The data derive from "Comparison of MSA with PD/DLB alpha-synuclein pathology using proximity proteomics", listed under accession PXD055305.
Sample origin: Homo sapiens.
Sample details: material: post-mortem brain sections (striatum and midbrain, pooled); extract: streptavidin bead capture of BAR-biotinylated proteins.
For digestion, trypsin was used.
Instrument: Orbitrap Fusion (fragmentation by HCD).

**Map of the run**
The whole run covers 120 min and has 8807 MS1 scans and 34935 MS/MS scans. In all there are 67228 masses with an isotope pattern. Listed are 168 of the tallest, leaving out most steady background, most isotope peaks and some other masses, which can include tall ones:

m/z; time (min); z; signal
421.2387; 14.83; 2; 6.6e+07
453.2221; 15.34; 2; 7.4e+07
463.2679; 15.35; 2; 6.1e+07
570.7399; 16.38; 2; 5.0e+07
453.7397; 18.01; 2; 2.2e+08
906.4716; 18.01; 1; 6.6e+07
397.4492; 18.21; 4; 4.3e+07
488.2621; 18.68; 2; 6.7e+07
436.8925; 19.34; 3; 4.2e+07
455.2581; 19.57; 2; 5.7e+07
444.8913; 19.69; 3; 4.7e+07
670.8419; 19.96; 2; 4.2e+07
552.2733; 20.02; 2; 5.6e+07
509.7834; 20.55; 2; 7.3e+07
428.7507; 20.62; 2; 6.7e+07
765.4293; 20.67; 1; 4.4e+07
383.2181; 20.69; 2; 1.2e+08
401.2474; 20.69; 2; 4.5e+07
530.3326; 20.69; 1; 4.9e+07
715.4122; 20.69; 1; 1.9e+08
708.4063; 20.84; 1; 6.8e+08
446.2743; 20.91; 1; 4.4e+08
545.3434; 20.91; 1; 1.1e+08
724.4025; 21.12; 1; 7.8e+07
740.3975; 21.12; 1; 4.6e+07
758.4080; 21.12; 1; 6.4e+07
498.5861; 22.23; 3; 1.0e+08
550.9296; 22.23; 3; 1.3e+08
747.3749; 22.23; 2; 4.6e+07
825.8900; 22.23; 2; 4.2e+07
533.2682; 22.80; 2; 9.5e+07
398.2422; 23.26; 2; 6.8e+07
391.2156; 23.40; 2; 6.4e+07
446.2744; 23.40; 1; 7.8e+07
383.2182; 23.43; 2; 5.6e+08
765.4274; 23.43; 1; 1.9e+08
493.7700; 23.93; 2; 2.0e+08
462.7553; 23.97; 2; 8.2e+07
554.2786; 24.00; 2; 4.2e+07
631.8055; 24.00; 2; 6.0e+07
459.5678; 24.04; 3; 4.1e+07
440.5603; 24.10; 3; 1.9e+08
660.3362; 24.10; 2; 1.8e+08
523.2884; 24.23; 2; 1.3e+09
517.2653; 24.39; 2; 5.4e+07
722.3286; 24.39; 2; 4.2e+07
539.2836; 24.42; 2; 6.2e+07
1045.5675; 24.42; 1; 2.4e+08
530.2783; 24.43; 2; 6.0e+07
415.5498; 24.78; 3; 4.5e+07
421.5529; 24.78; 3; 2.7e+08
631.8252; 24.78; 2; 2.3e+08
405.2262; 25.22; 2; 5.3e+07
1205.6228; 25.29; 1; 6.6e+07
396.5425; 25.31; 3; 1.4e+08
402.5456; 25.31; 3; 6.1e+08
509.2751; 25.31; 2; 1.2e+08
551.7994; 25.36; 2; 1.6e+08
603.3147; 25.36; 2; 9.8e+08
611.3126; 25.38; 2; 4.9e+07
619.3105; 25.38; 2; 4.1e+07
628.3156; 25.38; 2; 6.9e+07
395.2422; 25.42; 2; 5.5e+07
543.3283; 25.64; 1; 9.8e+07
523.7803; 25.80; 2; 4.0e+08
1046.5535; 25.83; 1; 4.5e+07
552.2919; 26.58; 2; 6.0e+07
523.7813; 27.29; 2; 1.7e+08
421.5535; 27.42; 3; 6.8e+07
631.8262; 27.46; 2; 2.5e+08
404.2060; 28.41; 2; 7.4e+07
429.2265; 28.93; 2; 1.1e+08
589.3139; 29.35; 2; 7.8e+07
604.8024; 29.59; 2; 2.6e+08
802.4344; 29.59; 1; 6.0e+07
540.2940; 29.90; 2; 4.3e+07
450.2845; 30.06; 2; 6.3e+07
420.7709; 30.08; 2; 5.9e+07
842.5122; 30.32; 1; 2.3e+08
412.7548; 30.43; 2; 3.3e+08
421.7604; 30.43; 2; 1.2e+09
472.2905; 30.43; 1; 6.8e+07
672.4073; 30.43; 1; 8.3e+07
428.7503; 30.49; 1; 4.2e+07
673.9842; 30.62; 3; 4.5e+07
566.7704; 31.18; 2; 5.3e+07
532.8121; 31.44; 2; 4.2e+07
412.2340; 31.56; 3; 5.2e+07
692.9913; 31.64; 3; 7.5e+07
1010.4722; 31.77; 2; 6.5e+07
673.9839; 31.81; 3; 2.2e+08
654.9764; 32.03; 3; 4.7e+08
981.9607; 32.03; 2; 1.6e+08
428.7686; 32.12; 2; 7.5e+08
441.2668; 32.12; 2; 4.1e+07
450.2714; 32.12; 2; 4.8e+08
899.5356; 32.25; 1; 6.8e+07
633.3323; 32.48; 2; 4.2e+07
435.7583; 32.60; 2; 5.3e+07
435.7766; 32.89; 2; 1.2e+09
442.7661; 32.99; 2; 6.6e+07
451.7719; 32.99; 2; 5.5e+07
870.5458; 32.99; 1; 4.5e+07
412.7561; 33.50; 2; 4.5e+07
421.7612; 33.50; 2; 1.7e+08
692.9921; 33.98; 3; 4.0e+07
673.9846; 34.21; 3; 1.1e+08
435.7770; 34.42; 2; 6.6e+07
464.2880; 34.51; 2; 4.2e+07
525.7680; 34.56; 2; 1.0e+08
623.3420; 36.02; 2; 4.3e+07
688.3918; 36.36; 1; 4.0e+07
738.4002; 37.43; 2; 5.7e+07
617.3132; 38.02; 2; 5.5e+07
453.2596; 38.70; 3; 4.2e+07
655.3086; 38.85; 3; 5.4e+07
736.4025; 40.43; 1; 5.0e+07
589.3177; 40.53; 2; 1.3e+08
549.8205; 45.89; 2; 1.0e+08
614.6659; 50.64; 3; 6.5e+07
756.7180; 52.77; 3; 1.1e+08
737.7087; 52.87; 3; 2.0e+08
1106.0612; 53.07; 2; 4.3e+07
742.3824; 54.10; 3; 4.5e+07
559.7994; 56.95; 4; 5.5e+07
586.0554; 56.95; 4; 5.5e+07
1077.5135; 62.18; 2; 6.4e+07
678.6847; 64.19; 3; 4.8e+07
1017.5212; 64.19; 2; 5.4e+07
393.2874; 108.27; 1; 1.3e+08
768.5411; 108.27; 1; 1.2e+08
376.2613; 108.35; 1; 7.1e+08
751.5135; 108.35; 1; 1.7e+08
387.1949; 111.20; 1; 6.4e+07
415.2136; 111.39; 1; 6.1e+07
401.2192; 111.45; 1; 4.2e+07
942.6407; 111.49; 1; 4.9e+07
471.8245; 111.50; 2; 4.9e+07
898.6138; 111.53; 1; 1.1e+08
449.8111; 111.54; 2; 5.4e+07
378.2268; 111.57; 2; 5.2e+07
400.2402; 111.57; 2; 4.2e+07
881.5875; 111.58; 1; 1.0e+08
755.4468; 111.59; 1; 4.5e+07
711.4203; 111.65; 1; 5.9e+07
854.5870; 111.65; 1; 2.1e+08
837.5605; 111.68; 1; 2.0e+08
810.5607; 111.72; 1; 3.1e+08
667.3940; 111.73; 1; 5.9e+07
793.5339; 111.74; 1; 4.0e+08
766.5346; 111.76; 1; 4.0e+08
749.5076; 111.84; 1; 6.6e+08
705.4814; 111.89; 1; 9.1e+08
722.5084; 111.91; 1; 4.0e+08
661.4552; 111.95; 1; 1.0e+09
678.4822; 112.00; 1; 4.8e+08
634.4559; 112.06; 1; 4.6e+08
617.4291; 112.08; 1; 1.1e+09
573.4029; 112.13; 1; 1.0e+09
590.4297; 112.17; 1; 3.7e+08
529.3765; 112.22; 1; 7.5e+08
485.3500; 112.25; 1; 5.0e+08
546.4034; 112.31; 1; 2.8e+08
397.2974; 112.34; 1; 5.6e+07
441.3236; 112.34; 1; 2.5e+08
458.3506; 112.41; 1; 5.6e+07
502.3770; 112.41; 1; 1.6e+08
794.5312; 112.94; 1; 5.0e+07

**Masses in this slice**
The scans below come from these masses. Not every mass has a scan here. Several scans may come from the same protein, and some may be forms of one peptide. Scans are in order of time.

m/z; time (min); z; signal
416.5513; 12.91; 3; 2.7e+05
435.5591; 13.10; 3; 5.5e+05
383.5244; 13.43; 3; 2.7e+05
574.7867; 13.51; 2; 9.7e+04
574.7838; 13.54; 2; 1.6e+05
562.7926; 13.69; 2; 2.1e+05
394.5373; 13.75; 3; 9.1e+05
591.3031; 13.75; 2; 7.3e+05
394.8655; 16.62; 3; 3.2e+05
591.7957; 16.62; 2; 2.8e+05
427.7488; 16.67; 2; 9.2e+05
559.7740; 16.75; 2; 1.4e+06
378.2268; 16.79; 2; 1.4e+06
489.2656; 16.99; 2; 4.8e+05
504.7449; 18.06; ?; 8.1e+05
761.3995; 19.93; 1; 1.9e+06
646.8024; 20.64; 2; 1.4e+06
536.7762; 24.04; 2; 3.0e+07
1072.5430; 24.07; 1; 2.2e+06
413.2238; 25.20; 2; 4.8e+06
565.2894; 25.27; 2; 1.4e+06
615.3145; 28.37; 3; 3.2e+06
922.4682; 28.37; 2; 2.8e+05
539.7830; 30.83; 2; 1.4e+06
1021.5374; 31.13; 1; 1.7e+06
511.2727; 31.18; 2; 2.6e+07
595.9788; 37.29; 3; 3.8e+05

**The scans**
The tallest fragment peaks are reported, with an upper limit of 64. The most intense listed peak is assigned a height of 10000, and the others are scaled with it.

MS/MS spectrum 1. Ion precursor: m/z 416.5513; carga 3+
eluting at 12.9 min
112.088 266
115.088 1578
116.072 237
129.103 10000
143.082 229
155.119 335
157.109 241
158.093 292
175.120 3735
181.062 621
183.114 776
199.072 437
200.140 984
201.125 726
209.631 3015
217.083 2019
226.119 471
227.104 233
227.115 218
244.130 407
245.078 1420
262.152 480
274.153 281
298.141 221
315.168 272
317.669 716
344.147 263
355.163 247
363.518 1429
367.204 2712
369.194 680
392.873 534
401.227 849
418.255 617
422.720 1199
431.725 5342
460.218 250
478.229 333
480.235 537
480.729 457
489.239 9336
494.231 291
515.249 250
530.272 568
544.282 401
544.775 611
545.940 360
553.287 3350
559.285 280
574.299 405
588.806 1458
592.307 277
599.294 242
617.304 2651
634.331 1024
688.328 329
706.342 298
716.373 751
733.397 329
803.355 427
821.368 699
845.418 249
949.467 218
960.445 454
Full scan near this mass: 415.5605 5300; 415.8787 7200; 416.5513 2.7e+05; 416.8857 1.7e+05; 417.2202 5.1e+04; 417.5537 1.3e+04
Peak identities: 175.120 -> y1 +R, 418.255 -> y3 +SR, 209.631 -> y3^2, 274.153 -> y4^2 +E, 634.331 -> y5 +S, 317.669 -> y5^2, 733.397 -> y6 +V, 367.204 -> y6^2, 431.725 -> y7^2 +E, 489.239 -> y8^2 +D, 553.287 -> y9^2 +K, 369.194 -> y9^3, 588.806 -> y10^2 +A, 392.873 -> y10^3, 143.082 -> b2 +AA, 515.249 -> b5 +KDE, 157.109 -> y1-H2O, 158.093 -> y1-NH3, 401.227 -> y3-NH3, 530.272 -> y4-NH3, 617.304 -> y5-NH3, 716.373 -> y6-NH3, 845.418 -> y7-NH3, 422.720 -> y7-H2O^2, 960.445 -> y8-NH3, 480.235 -> y8-H2O^2, 480.729 -> y8-NH3^2, 544.282 -> y9-H2O^2, 544.775 -> y9-NH3^2, 115.088 -> a2, 199.072 -> int. SE-H2O, 200.140 -> int. AK, 217.083 -> int. SE, 244.130 -> int. KD, 245.078 -> int. DE, 315.168 -> int. AKD, 344.147 -> int. DEV, 460.218 -> int. SESR, 112.088 -> immonium R-NH3
Proposed peptide: AAKDEVSESRR [very strong, 99%]
Protein: Neurofilament light polypeptide (NEFL, P07196)

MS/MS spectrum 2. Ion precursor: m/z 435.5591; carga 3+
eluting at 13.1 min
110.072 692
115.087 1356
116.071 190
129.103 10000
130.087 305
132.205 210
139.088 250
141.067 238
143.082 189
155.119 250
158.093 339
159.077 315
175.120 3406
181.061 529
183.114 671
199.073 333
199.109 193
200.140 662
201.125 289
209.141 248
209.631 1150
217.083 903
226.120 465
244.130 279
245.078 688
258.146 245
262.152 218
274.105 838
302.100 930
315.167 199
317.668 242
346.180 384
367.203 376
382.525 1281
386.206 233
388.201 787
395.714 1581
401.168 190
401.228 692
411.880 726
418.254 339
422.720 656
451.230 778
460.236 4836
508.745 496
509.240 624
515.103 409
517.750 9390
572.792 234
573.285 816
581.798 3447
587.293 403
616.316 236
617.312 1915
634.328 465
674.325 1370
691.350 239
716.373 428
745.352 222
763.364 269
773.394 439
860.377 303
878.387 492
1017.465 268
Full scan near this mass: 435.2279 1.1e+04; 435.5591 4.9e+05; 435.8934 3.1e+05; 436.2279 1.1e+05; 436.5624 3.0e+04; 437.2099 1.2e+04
Against scan 1, this peptide measures about 57.02 Da heavier. Shared peaks include scan 1's b2, y1, y3 and y3^2. Shifted by that mass, divided by the ion's charge: scan 1's y5 to 691.350, y5^2 to 346.180, y6^2 to 395.714, y7^2 to 460.236, y8^2 to 517.750.
Peak identities: 175.120 -> y1 +R, 418.254 -> y3 +SR, 209.631 -> y3^2, 691.350 -> y5 +SE[+57.0215], 346.180 -> y5^2, 395.714 -> y6^2 +V, 460.236 -> y7^2 +E, 517.750 -> y8^2 +D, 581.798 -> y9^2 +K, 388.201 -> y9^3, 617.312 -> y10^2 +A, 411.880 -> y10^3, 143.082 -> b2 +AA, 386.206 -> b4 +KD, 158.093 -> y1-NH3, 401.228 -> y3-NH3, 587.293 -> y4-NH3, 674.325 -> y5-NH3, 773.394 -> y6-NH3, 451.230 -> y7-H2O^2, 1017.465 -> y8-NH3, 508.745 -> y8-H2O^2, 509.240 -> y8-NH3^2, 572.792 -> y9-H2O^2, 573.285 -> y9-NH3^2, 115.087 -> a2, 200.140 -> int. AK, 217.083 -> int. DE-CO, 244.130 -> int. KD, 245.078 -> int. DE, 274.105 -> int. SE[+57.0215], 315.167 -> int. AKD
Proposed peptide: AAKDEVSE[+57.0215]SRR [moderate, 75%]
Protein: Neurofilament light polypeptide (NEFL, P07196), if the peptide is right

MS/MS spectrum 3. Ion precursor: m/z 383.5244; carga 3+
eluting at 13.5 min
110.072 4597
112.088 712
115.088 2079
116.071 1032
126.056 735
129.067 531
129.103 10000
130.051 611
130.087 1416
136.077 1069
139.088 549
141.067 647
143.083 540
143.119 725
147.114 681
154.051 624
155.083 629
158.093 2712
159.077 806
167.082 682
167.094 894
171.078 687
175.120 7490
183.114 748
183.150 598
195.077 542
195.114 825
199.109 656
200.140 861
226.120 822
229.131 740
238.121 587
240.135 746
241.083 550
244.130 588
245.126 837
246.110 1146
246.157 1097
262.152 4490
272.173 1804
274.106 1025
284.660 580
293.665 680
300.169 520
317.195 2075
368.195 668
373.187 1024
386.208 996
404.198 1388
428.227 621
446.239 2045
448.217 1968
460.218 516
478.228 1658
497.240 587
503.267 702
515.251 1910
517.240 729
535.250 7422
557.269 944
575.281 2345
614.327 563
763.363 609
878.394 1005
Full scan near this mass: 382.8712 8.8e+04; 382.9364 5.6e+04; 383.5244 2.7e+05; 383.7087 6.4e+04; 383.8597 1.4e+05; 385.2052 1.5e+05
Compared with scan 1, the neutral mass is about 99.08 Da lighter. The peaks in common include that scan's b2, b5 and y1. Moved by the same mass: scan 1's y5 to 535.250 (y4 here).
Peak identities: 175.120 -> y1 +R, 262.152 -> y2 +S, 448.217 -> y3 +E[+57.0215], 535.250 -> y4 +S, 763.363 -> y6 +EV, 878.394 -> y7 +D, 143.083 -> b2 +AA, 386.208 -> b4 +KD, 515.251 -> b5 +E, 158.093 -> y1-NH3, 245.126 -> y2-NH3, 517.240 -> y4-H2O, 368.195 -> b4-H2O, 497.240 -> b5-H2O, 115.088 -> a2, 112.088 -> immonium R-NH3
Proposed peptide: AAKDEVSE[+57.0215]SR [strong, 90%]
Protein: Neurofilament light polypeptide (NEFL, P07196)

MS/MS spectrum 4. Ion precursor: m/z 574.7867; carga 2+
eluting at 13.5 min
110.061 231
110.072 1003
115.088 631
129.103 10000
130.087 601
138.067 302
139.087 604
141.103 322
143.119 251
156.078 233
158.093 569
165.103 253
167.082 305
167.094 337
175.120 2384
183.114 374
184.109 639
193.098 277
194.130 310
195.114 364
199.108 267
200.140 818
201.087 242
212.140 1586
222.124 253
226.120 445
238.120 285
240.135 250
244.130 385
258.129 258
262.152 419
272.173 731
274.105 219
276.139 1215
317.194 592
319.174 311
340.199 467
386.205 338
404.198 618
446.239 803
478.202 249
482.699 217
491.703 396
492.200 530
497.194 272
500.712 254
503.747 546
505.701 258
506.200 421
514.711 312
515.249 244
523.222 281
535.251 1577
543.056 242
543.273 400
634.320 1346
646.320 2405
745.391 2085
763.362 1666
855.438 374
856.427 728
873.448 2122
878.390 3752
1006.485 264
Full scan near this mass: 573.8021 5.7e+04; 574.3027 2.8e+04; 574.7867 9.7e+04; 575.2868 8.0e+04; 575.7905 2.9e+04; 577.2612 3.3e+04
Same neutral mass as scan 3, at another charge and at about the same time. The peaks in common include scan 3's b4, b5, y1, y2, y4, y6 and y7.
Peak identities: 175.120 -> y1 +R, 262.152 -> y2 +S, 535.251 -> y4 +SE[+57.0215], 634.320 -> y5 +V, 763.362 -> y6 +E, 878.390 -> y7 +D, 1006.485 -> y8 +K, 503.747 -> y8^2, 386.205 -> b4, 515.249 -> b5 +E, 258.129 -> b5^2, 158.093 -> y1-NH3, 115.088 -> a2
Proposed peptide: AAKDEVSE[+57.0215]SR [moderate, 70%]
Protein: Neurofilament light polypeptide (NEFL, P07196), if the peptide is right

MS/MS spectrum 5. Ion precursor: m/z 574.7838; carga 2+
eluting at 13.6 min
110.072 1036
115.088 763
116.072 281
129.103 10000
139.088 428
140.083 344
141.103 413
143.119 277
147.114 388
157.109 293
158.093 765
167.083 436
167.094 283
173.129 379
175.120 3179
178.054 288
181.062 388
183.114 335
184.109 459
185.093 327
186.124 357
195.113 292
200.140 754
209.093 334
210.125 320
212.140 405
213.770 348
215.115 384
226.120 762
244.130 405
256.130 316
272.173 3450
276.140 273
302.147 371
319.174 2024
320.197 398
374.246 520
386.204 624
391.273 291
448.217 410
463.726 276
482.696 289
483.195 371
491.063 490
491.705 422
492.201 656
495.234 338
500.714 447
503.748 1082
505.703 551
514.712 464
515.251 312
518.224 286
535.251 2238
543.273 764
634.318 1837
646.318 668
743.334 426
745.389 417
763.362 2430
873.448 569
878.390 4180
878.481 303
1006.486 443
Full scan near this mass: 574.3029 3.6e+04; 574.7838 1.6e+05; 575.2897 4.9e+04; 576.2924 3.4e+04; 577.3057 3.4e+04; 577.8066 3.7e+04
The same neutral mass and time as scan 3, whose b4, b5, y3, y4, y6 and y7 recur. So this is probably the same peptide, though this scan can't settle it alone.
Peak identities: no ion series assigned
Proposed peptide: unidentified

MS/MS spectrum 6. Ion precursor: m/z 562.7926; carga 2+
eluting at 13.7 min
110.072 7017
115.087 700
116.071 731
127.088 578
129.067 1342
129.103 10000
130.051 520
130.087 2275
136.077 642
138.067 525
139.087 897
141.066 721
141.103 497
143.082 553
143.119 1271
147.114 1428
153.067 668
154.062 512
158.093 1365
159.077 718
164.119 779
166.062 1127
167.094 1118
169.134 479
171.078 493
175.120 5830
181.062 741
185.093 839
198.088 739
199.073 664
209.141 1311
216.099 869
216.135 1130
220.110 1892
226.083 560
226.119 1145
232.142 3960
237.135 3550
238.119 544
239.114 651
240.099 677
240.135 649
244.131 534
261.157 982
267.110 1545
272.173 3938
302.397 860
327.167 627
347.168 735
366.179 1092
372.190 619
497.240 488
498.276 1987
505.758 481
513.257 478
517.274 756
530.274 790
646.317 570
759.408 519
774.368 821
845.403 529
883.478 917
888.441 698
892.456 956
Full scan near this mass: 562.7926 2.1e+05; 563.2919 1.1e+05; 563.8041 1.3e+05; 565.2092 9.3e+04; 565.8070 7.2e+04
Peak identities: 147.114 -> y1 +K, 261.157 -> y2 +N, 517.274 -> y4 +QQ, 646.317 -> y5 +E, 759.408 -> y6 +L, 888.441 -> y7 +E, 513.257 -> y8^2 +H, 237.135 -> b2 +VH, 366.179 -> b3 +E, 240.135 -> b4^2 +L, 129.103 -> y1-H2O, 130.087 -> y1-NH3, 244.131 -> y2-NH3, 372.190 -> y3-NH3, 209.141 -> a2, 110.072 -> immonium H
Proposed peptide: VHELEQQNK [very strong, 99%]
Protein: Neurofilament light polypeptide (NEFL, P07196)

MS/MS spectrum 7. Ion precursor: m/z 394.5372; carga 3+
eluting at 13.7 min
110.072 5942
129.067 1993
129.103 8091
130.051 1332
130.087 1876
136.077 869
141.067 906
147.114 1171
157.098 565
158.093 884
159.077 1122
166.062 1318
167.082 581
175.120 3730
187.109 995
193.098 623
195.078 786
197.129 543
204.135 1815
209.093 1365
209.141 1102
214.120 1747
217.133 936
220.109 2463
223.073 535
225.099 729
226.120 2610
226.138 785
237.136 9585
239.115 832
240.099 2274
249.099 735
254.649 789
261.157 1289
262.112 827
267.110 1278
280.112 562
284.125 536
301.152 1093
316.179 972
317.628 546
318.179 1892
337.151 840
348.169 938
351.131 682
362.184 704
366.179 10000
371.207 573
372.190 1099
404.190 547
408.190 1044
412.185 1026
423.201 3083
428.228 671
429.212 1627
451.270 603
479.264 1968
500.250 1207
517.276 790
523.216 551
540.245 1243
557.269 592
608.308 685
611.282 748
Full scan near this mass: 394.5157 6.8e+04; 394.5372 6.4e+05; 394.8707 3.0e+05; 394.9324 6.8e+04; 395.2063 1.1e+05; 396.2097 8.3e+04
Relative to scan 6, this peptide measures about 57.02 Da heavier. Recurring here: scan 6's b2, b3, y1, y2 and y4.
Peak identities: 147.114 -> y1 +K, 261.157 -> y2 +N, 517.276 -> y4 +QQ, 237.136 -> b2 +VH, 366.179 -> b3 +E, 479.264 -> b4 +L, 129.103 -> y1-H2O, 130.087 -> y1-NH3, 371.207 -> y3-H2O, 372.190 -> y3-NH3, 500.250 -> y4-NH3, 348.169 -> b3-H2O, 209.141 -> a2, 451.270 -> a4, 110.072 -> immonium H
Proposed peptide: VHELE[+57.0215]QQNK [weak, 60%]
Protein: Neurofilament light polypeptide (NEFL, P07196), if the peptide is right

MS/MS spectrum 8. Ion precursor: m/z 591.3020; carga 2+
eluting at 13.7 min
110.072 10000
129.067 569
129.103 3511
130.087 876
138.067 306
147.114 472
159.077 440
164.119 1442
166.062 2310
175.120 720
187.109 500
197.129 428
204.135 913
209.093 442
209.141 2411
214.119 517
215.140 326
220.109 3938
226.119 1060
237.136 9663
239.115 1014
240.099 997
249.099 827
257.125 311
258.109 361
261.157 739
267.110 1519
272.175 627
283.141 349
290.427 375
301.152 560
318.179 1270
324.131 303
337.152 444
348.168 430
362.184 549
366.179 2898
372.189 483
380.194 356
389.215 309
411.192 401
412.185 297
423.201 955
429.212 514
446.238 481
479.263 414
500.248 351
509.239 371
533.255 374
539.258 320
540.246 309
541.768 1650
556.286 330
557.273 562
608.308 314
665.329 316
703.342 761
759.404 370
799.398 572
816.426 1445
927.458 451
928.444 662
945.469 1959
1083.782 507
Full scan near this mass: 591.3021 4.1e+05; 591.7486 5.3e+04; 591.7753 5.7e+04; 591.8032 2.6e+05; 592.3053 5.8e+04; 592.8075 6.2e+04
Peak identities: no ion series assigned
Proposed peptide: none found

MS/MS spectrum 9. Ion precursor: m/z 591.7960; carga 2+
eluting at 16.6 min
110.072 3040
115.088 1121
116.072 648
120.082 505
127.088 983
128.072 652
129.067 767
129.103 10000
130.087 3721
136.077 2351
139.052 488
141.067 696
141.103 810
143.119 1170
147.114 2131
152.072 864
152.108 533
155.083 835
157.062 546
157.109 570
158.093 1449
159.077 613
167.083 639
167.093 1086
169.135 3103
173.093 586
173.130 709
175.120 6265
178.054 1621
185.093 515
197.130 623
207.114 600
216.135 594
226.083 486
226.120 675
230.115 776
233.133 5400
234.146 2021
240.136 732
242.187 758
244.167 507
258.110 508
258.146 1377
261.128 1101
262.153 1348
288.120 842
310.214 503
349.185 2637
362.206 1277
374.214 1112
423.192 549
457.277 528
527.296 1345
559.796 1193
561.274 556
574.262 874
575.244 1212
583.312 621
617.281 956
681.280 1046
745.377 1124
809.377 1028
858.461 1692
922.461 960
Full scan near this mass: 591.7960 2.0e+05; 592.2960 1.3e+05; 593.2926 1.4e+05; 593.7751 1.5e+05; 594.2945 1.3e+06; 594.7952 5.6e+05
Peak identities: 147.114 -> y1 +K, 423.192 -> y3 +M[+15.9949]E, 681.280 -> y5 +EE, 809.377 -> y6 +K, 922.461 -> y7 +L, 261.128 -> b2 +M[+15.9949]I, 374.214 -> b3 +L, 129.103 -> y1-H2O, 130.087 -> y1-NH3, 258.146 -> y2-H2O, 617.281 -> y5-CH4SO, 745.377 -> y6-CH4SO, 858.461 -> y7-CH4SO, 197.130 -> b2-CH4SO, 310.214 -> b3-CH4SO, 233.133 -> a2, 559.796 -> precursor-CH4SO^2
Proposed peptide: M[+15.9949]ILKEEM[+15.9949]EK [very strong, 99%]
Protein: Dematin (DMTN, Q08495)

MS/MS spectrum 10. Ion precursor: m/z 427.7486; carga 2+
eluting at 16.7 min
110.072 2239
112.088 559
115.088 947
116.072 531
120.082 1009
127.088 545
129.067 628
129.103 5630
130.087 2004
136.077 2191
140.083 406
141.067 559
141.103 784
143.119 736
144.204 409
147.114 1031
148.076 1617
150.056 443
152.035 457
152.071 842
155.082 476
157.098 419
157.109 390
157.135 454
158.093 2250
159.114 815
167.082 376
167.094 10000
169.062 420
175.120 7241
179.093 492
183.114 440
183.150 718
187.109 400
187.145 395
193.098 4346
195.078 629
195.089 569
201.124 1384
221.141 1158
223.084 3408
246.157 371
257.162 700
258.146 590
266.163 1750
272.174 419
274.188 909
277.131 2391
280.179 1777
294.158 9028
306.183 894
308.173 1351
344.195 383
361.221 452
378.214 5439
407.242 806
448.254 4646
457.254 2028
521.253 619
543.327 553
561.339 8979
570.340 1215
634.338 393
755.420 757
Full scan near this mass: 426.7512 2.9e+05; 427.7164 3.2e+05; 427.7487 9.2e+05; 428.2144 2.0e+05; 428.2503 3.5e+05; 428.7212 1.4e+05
Peak identities: 175.120 -> y1 +R, 274.188 -> y2 +V, 361.221 -> y3 +S, 448.254 -> y4 +S, 561.339 -> y5 +I, 755.420 -> y6 +H[+57.0215], 378.214 -> y6^2, 294.158 -> b2 +VH[+57.0215], 407.242 -> b3 +I, 157.109 -> y1-H2O, 158.093 -> y1-NH3, 257.162 -> y2-NH3, 344.195 -> y3-NH3, 543.327 -> y5-H2O, 266.163 -> a2, 159.114 -> int. SV-CO, 183.114 -> int. IS-H2O, 187.109 -> int. SV, 201.124 -> int. IS, 280.179 -> int. H[+57.0215]I-CO, 308.173 -> int. H[+57.0215]I, 110.072 -> immonium H, 112.088 -> immonium R-NH3
Proposed peptide: VH[+57.0215]ISSVR [strong, 90%]
Protein: Neurofilament light polypeptide (NEFL, P07196)

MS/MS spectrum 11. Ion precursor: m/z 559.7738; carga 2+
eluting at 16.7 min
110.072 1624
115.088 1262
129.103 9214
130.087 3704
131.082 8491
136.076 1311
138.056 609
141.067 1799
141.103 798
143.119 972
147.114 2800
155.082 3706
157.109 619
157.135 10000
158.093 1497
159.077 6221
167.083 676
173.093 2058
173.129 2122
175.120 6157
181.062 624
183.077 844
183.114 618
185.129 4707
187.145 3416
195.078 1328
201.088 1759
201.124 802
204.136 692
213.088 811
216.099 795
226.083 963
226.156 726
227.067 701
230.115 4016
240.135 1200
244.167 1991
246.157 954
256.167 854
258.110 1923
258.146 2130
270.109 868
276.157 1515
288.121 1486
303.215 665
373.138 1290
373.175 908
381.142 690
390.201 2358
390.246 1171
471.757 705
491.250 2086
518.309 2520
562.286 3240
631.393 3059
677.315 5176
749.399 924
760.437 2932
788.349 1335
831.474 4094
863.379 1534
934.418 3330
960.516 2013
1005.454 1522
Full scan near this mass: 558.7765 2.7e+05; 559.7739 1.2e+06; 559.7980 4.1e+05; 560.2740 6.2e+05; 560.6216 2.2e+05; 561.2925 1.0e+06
Peak identities: 147.114 -> y1 +K, 276.157 -> y2 +E, 390.201 -> y3 +N, 491.250 -> y4 +T, 562.286 -> y5 +A, 677.315 -> y6 +D, 863.379 -> y7 +E[+57.0215], 934.418 -> y8 +A, 1005.454 -> y9 +A, 185.129 -> b2 +LA, 256.167 -> b3 +A, 129.103 -> y1-H2O, 130.087 -> y1-NH3, 258.146 -> y2-H2O, 373.175 -> y3-NH3, 157.135 -> a2, 270.109 -> int. DAT-H2O, 288.121 -> int. DAT, 373.138 -> int. AE[+57.0215]D
Proposed peptide: LAAE[+57.0215]DATNEK [moderate, 75%]
Protein: Neurofilament light polypeptide (NEFL, P07196), if the peptide is right

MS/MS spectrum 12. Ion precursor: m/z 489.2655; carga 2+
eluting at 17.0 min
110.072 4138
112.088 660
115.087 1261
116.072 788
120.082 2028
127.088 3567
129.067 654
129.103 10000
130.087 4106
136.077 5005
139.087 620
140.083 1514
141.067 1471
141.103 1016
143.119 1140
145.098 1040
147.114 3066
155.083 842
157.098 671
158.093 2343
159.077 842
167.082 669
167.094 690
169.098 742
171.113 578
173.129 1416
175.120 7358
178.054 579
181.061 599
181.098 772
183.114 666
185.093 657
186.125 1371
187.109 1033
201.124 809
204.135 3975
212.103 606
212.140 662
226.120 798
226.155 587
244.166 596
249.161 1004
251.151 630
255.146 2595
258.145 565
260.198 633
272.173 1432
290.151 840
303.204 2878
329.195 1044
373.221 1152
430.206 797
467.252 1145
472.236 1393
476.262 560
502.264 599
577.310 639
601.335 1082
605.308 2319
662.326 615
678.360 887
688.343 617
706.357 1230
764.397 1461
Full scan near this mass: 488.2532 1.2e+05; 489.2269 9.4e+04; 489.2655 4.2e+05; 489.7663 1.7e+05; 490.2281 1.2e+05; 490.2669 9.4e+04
Peak identities: 175.120 -> y1 +R, 272.173 -> y2 +P, 373.221 -> y3 +T, 502.264 -> y4 +E, 601.335 -> y5 +V, 764.397 -> y6 +Y, 476.262 -> b3 +[+57.0215]-RYV, 605.308 -> b4 +E, 706.357 -> b5 +T, 158.093 -> y1-NH3, 255.146 -> y2-NH3, 688.343 -> b5-H2O, 577.310 -> a4, 678.360 -> a5, 112.088 -> immonium R-NH3, 136.077 -> immonium Y
Proposed peptide: [+57.0215]-RYVETPR [strong, 85%]
Protein: Neurofilament light polypeptide (NEFL, P07196)

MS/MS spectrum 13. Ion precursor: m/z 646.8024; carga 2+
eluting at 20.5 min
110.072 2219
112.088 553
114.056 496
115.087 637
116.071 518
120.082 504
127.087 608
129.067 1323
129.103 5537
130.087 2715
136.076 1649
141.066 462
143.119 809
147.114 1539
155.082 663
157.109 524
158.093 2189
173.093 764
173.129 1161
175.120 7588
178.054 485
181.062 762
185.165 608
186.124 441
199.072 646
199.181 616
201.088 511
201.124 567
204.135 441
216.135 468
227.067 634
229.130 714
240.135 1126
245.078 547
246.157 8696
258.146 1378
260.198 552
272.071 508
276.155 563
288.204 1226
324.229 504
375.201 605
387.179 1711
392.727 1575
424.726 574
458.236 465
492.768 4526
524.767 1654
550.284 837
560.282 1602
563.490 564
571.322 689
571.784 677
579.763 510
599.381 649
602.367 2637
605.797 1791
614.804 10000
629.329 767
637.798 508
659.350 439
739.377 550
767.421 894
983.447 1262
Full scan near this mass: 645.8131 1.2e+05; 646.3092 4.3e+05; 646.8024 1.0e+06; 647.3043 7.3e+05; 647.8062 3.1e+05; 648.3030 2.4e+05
Peak identities: 175.120 -> y1 +R, 246.157 -> y2 +A, 375.201 -> y3 +E, 424.726 -> y7^2, 524.767 -> y9^2 +AE, 245.078 -> b2 +ED, 157.109 -> y1-H2O, 158.093 -> y1-NH3, 229.130 -> y2-NH3, 458.236 -> y4-CH4SO, 571.322 -> y5-CH4SO, 392.727 -> y7-CH4SO^2, 492.768 -> y9-CH4SO^2, 227.067 -> b2-H2O, 983.447 -> b9-CH4SO, 614.804 -> precursor-CH4SO^2, 637.798 -> precursor-H2O^2, 112.088 -> immonium R-NH3
Proposed peptide: EDAEGRLM[+15.9949]EAR [very strong, 99%]
Protein: Neurofilament light polypeptide (NEFL, P07196)

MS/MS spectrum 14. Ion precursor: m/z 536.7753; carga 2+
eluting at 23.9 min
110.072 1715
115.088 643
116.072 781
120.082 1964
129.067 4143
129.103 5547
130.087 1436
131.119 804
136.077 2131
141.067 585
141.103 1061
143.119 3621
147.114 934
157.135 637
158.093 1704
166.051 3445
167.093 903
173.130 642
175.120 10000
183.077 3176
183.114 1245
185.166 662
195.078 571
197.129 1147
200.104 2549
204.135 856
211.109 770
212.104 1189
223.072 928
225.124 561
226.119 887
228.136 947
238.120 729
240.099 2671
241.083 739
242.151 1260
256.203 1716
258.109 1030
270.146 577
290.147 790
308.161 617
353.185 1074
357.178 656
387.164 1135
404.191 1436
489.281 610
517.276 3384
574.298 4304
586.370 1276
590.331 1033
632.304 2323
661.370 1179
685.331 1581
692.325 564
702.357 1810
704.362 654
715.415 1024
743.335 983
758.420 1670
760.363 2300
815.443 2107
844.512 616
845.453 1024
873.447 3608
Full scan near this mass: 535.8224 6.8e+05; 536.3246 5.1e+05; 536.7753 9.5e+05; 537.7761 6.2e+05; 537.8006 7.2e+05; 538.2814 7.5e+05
Peak identities: 175.120 -> y1 +R, 290.147 -> y2 +D, 404.191 -> y3 +N, 517.276 -> y4 +L, 574.298 -> y5 +G, 702.357 -> y6 +Q, 815.443 -> y7 +L, 258.109 -> b2 +EQ, 158.093 -> y1-NH3, 387.164 -> y3-NH3, 685.331 -> y6-NH3, 240.099 -> b2-H2O, 241.083 -> b2-NH3, 353.185 -> b3-H2O
Proposed peptide: EQLQGLNDR [strong, 85%]

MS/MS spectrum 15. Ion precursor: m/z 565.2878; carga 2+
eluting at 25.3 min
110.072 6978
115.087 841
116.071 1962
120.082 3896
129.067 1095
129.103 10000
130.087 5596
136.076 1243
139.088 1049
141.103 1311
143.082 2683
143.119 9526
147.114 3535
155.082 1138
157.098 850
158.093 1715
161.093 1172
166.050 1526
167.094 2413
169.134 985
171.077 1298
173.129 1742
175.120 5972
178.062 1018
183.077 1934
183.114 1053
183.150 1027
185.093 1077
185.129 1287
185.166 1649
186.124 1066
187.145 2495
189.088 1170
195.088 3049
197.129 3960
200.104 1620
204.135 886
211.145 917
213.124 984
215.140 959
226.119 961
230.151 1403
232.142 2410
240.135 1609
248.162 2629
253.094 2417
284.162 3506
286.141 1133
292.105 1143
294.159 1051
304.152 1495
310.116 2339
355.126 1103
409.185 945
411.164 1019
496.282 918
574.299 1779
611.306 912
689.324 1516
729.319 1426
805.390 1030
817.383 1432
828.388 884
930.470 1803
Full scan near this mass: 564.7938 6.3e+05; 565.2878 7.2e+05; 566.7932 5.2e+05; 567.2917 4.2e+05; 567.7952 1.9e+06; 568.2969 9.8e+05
Peak identities: 175.120 -> y1 +R, 574.299 -> y4 +LND[+57.0215], 689.324 -> y5 +D, 817.383 -> y6 +Q, 930.470 -> y7 +L, 200.104 -> b2 +AQ, 158.093 -> y1-NH3, 183.077 -> b2-NH3
Proposed peptide: AQLQDLND[+57.0215]R [very weak, 35%]
Protein: Neurofilament light polypeptide (NEFL, P07196), if the peptide is right

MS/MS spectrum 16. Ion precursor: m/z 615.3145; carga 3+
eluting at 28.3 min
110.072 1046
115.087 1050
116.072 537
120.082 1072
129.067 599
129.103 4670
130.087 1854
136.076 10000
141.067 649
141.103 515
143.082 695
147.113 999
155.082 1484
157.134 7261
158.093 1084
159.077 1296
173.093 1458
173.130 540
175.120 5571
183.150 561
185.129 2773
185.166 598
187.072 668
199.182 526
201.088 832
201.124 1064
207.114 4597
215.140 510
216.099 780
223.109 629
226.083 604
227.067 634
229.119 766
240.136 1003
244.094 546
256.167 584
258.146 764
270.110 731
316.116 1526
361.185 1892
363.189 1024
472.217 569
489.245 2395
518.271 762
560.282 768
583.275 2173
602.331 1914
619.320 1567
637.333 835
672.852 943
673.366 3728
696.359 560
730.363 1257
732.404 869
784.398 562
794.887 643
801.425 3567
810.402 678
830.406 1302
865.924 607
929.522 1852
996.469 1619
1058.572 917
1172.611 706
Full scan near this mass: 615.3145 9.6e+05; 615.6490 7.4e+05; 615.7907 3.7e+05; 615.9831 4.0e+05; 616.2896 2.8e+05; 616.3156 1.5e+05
Peak identities: 175.120 -> y1 +R, 361.185 -> y3 +GE, 489.245 -> y4 +Q, 602.331 -> y5 +L, 673.366 -> y6 +A, 801.425 -> y7 +Q, 929.522 -> y8 +K, 1058.572 -> y9 +E, 1172.611 -> y10 +N, 637.333 -> y11^2 +T, 672.852 -> y12^2 +A, 730.363 -> y13^2 +D, 794.887 -> y14^2 +E, 830.406 -> y15^2 +A, 865.924 -> y16^2 +A, 185.129 -> b2 +LA, 256.167 -> b3 +A, 158.093 -> y1-NH3, 472.217 -> y4-NH3, 784.398 -> y7-NH3, 157.134 -> a2, 115.087 -> int. AA-CO, 143.082 -> int. AA, 155.082 -> int. AT-H2O, 159.077 -> int. DA-CO, 173.093 -> int. AT, 187.072 -> int. DA, 201.088 -> int. AE, 216.099 -> int. TN, 226.083 -> int. NE-H2O, 240.136 -> int. EK-H2O, 244.094 -> int. NE, 258.146 -> int. EK, 316.116 -> int. AED
Proposed peptide: LAAEDATNEKQALQGER [very strong, 99%]
Protein: Neurofilament light polypeptide (NEFL, P07196)

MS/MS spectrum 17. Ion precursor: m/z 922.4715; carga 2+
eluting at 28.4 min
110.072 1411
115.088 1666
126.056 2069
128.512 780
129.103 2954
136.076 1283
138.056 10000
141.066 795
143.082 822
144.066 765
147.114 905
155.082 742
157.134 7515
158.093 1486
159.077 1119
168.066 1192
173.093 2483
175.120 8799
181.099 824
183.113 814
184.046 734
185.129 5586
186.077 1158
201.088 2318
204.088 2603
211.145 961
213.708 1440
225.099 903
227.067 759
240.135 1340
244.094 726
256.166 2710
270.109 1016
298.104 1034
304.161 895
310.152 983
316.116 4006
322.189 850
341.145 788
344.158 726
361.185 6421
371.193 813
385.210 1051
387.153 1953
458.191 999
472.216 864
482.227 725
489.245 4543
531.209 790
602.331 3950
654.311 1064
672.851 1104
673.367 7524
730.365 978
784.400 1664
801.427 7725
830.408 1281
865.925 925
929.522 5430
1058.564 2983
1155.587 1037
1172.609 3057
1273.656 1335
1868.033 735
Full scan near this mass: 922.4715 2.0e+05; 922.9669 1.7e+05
The same neutral mass as scan 16, at another charge and at about the same time. Shared peaks include scan 16's y7, y8, y9, y10, y12^2, y13^2, y15^2 and y16^2.
Peak identities: 175.120 -> y1 +R, 304.161 -> y2 +E, 361.185 -> y3 +G, 489.245 -> y4 +Q, 602.331 -> y5 +L, 673.367 -> y6 +A, 801.427 -> y7 +Q, 929.522 -> y8 +K, 1058.564 -> y9 +E, 1172.609 -> y10 +N, 1273.656 -> y11 +T, 672.851 -> y12^2 +A, 730.365 -> y13^2 +D, 830.408 -> y15^2 +AE, 865.925 -> y16^2 +A, 185.129 -> b2 +LA, 256.166 -> b3 +A, 385.210 -> b4 +E, 158.093 -> y1-NH3, 344.158 -> y3-NH3, 472.216 -> y4-NH3, 784.400 -> y7-NH3, 1155.587 -> y10-NH3, 482.227 -> b5-H2O, 654.311 -> b7-H2O, 157.134 -> a2, 115.088 -> int. AA-CO, 143.082 -> int. AA, 155.082 -> int. AT-H2O, 173.093 -> int. AT, 201.088 -> int. AE, 244.094 -> int. NE, 298.104 -> int. AED-H2O, 316.116 -> int. AED, 387.153 -> int. AAED
Proposed peptide: LAAEDATNEKQALQGER [very strong, 99%]
Protein: Neurofilament light polypeptide (NEFL, P07196)

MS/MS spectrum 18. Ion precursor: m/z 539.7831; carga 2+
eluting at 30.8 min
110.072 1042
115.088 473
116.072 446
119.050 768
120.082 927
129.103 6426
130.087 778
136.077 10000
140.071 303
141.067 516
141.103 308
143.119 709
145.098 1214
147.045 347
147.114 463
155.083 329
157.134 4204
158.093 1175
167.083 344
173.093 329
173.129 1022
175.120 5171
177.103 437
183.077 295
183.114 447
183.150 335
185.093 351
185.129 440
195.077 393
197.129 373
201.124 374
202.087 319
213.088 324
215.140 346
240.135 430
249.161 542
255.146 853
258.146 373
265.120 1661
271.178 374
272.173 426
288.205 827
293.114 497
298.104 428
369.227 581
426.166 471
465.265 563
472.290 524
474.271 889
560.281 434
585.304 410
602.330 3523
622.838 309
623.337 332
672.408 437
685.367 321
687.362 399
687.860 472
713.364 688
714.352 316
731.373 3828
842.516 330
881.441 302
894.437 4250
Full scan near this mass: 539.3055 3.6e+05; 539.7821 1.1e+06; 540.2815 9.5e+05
Peak identities: 175.120 -> y1 +R, 288.205 -> y2 +I, 474.271 -> y3 +E[+57.0215], 602.330 -> y4 +Q, 731.373 -> y5 +E, 894.437 -> y6 +Y, 185.129 -> b2 +AL, 158.093 -> y1-NH3, 271.178 -> y2-NH3, 585.304 -> y4-NH3, 713.364 -> y5-H2O, 714.352 -> y5-NH3, 157.134 -> a2, 265.120 -> int. YE-CO, 293.114 -> int. YE, 136.077 -> immonium Y
Proposed peptide: ALYEQE[+57.0215]IR [strong, 90%]
Protein: Neurofilament light polypeptide (NEFL, P07196)

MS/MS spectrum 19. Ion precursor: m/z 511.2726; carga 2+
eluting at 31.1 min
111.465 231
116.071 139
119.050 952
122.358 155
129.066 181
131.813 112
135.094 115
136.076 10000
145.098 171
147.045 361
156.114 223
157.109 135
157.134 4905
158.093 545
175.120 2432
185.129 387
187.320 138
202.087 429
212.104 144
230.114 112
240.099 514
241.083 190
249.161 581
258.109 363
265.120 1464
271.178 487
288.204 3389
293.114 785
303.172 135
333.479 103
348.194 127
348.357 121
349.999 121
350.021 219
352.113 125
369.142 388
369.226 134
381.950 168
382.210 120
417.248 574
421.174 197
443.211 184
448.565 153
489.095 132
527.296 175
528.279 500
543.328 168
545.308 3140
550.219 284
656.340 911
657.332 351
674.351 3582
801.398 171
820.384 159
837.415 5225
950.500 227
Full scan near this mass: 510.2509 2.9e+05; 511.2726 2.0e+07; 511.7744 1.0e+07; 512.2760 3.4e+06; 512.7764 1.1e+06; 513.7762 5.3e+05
Against scan 18, this peptide measures about 57.02 Da lighter. Shared peaks include scan 18's b2, y1 and y2. Moved by the same mass: that scan's y3 to 417.248, y4 to 545.308, y5 to 674.351, y6 to 837.415.
Peak identities: 175.120 -> y1 +R, 288.204 -> y2 +I, 417.248 -> y3 +E, 545.308 -> y4 +Q, 674.351 -> y5 +E, 837.415 -> y6 +Y, 950.500 -> y7 +L, 185.129 -> b2 +AL, 348.194 -> b3 +Y, 157.109 -> y1-H2O, 158.093 -> y1-NH3, 271.178 -> y2-NH3, 527.296 -> y4-H2O, 528.279 -> y4-NH3, 656.340 -> y5-H2O, 820.384 -> y6-NH3, 157.134 -> a2, 230.114 -> int. EQ-CO, 240.099 -> int. EQ-H2O, 258.109 -> int. EQ, 265.120 -> int. YE-CO, 293.114 -> int. YE, 421.174 -> int. YEQ, 550.219 -> int. YEQE, 136.076 -> immonium Y
Proposed peptide: ALYEQEIR [very strong, 99%]
Protein: Neurofilament light polypeptide (NEFL, P07196)

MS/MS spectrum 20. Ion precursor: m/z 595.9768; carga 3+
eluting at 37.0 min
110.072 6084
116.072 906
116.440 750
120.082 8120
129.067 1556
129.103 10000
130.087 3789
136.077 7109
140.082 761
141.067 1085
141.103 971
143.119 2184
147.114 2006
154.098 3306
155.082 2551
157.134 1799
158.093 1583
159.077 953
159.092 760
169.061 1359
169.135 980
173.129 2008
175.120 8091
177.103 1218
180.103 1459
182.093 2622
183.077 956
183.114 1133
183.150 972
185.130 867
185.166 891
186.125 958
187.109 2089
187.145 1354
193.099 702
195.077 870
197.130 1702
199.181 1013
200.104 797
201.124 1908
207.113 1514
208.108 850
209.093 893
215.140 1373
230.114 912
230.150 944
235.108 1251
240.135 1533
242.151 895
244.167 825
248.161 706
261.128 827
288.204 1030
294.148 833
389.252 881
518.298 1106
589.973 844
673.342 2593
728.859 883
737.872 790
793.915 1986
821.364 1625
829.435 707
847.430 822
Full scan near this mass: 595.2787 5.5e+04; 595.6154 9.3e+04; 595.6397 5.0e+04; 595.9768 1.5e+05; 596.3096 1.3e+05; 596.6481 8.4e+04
Peak identities: 175.120 -> y1 +R, 288.204 -> y2 +L, 389.252 -> y3 +T, 518.298 -> y4 +E, 673.342 -> y11^2, 793.915 -> y13^2 +LQ, 829.435 -> y14^2 +A, 200.104 -> b2 +QA, 158.093 -> y1-NH3, 186.125 -> y3-H2O^2, 728.859 -> y12-NH3^2, 182.093 -> b2-H2O, 183.077 -> b2-NH3, 589.973 -> precursor-H2O^3
Proposed peptide: QALQGE[+57.0215]REGLEETLR [very weak, 25%]; alternatively QALQGERE[+57.0215]GLEETLR [very weak, 25%]; alternatively QALQGEREGLE[+57.0215]ETLR [very weak, 20%]
These differ only in where the modification sits.
Protein: Neurofilament light polypeptide (NEFL, P07196), if the peptide is right

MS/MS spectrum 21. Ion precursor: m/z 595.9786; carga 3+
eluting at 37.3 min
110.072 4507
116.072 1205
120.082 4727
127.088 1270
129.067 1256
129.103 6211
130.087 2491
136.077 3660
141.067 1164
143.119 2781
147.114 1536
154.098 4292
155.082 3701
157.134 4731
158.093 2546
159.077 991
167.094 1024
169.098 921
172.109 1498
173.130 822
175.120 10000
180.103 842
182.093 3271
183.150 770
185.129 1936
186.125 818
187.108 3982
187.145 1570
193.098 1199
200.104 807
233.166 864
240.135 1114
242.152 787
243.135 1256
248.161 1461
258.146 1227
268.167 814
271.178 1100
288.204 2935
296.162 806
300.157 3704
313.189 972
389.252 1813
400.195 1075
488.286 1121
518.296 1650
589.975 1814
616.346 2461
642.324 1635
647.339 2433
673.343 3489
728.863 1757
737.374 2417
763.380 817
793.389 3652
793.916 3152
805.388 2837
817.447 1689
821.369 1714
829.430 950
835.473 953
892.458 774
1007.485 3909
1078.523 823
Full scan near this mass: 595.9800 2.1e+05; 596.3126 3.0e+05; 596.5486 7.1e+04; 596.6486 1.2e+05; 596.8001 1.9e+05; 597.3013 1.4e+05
Peak identities: 175.120 -> y1 +R, 288.204 -> y2 +L, 389.252 -> y3 +T, 518.296 -> y4 +E, 647.339 -> y5 +E, 817.447 -> y7 +GL, 673.343 -> y11^2, 737.374 -> y12^2 +Q, 793.916 -> y13^2 +L, 829.430 -> y14^2 +A, 200.104 -> b2 +QA, 313.189 -> b3 +L, 158.093 -> y1-NH3, 271.178 -> y2-NH3, 186.125 -> y3-H2O^2, 728.863 -> y12-NH3^2, 182.093 -> b2-H2O, 296.162 -> b3-NH3, 172.109 -> a2, 589.975 -> precursor-H2O^3, 300.157 -> int. EGL, 400.195 -> int. GE[+57.0215]R
Proposed peptide: QALQGE[+57.0215]REGLEETLR [very weak, 35%]; alternatively QALQGERE[+57.0215]GLEETLR [very weak, 35%]
These differ only in where the modification sits.
Protein: Neurofilament light polypeptide (NEFL, P07196), if the peptide is right

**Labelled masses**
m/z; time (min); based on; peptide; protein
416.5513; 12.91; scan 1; AAKDEVSESRR; NEFL
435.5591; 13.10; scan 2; AAKDEVSE[+57.0215]SRR (uncertain); NEFL, if the peptide is right
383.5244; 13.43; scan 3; AAKDEVSE[+57.0215]SR; NEFL
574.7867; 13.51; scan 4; AAKDEVSE[+57.0215]SR (uncertain); NEFL, if the peptide is right
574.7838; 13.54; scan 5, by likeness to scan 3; AAKDEVSE[+57.0215]SR; NEFL
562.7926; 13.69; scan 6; VHELEQQNK; NEFL
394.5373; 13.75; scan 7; VHELE[+57.0215]QQNK (uncertain); NEFL, if the peptide is right
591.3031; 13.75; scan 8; unlabelled; -
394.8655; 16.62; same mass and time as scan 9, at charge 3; M[+15.9949]ILKEEM[+15.9949]EK; DMTN
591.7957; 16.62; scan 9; M[+15.9949]ILKEEM[+15.9949]EK; DMTN
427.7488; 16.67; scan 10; VH[+57.0215]ISSVR; NEFL
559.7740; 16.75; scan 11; LAAE[+57.0215]DATNEK (uncertain); NEFL, if the peptide is right
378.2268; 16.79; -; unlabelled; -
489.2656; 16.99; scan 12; [+57.0215]-RYVETPR; NEFL
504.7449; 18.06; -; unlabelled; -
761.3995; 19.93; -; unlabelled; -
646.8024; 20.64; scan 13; EDAEGRLM[+15.9949]EAR; NEFL
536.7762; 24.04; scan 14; EQLQGLNDR; -
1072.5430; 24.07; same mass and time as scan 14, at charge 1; EQLQGLNDR; -
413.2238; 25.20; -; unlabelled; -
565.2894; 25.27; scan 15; AQLQDLND[+57.0215]R (only a guess); NEFL, if the peptide is right
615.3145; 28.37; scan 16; LAAEDATNEKQALQGER; NEFL
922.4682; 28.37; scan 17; LAAEDATNEKQALQGER; NEFL
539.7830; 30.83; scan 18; ALYEQE[+57.0215]IR; NEFL
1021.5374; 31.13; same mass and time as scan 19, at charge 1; ALYEQEIR; NEFL
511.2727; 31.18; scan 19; ALYEQEIR; NEFL
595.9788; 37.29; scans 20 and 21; QALQGE[+57.0215]REGLEETLR (only a guess); NEFL, if the peptide is right

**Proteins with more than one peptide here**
- Scans 1, 3, 6, 10, 12, 13, 16, 17, 18 and 19: 8 peptides of Neurofilament light polypeptide (NEFL, P07196). These scans cover residues 17-30, 108-116, 137-144, 148-164, 186-196 and 300-310 of its 543 residues. Scans 2, 4, 7, 11, 15, 20 and 21 may belong here too.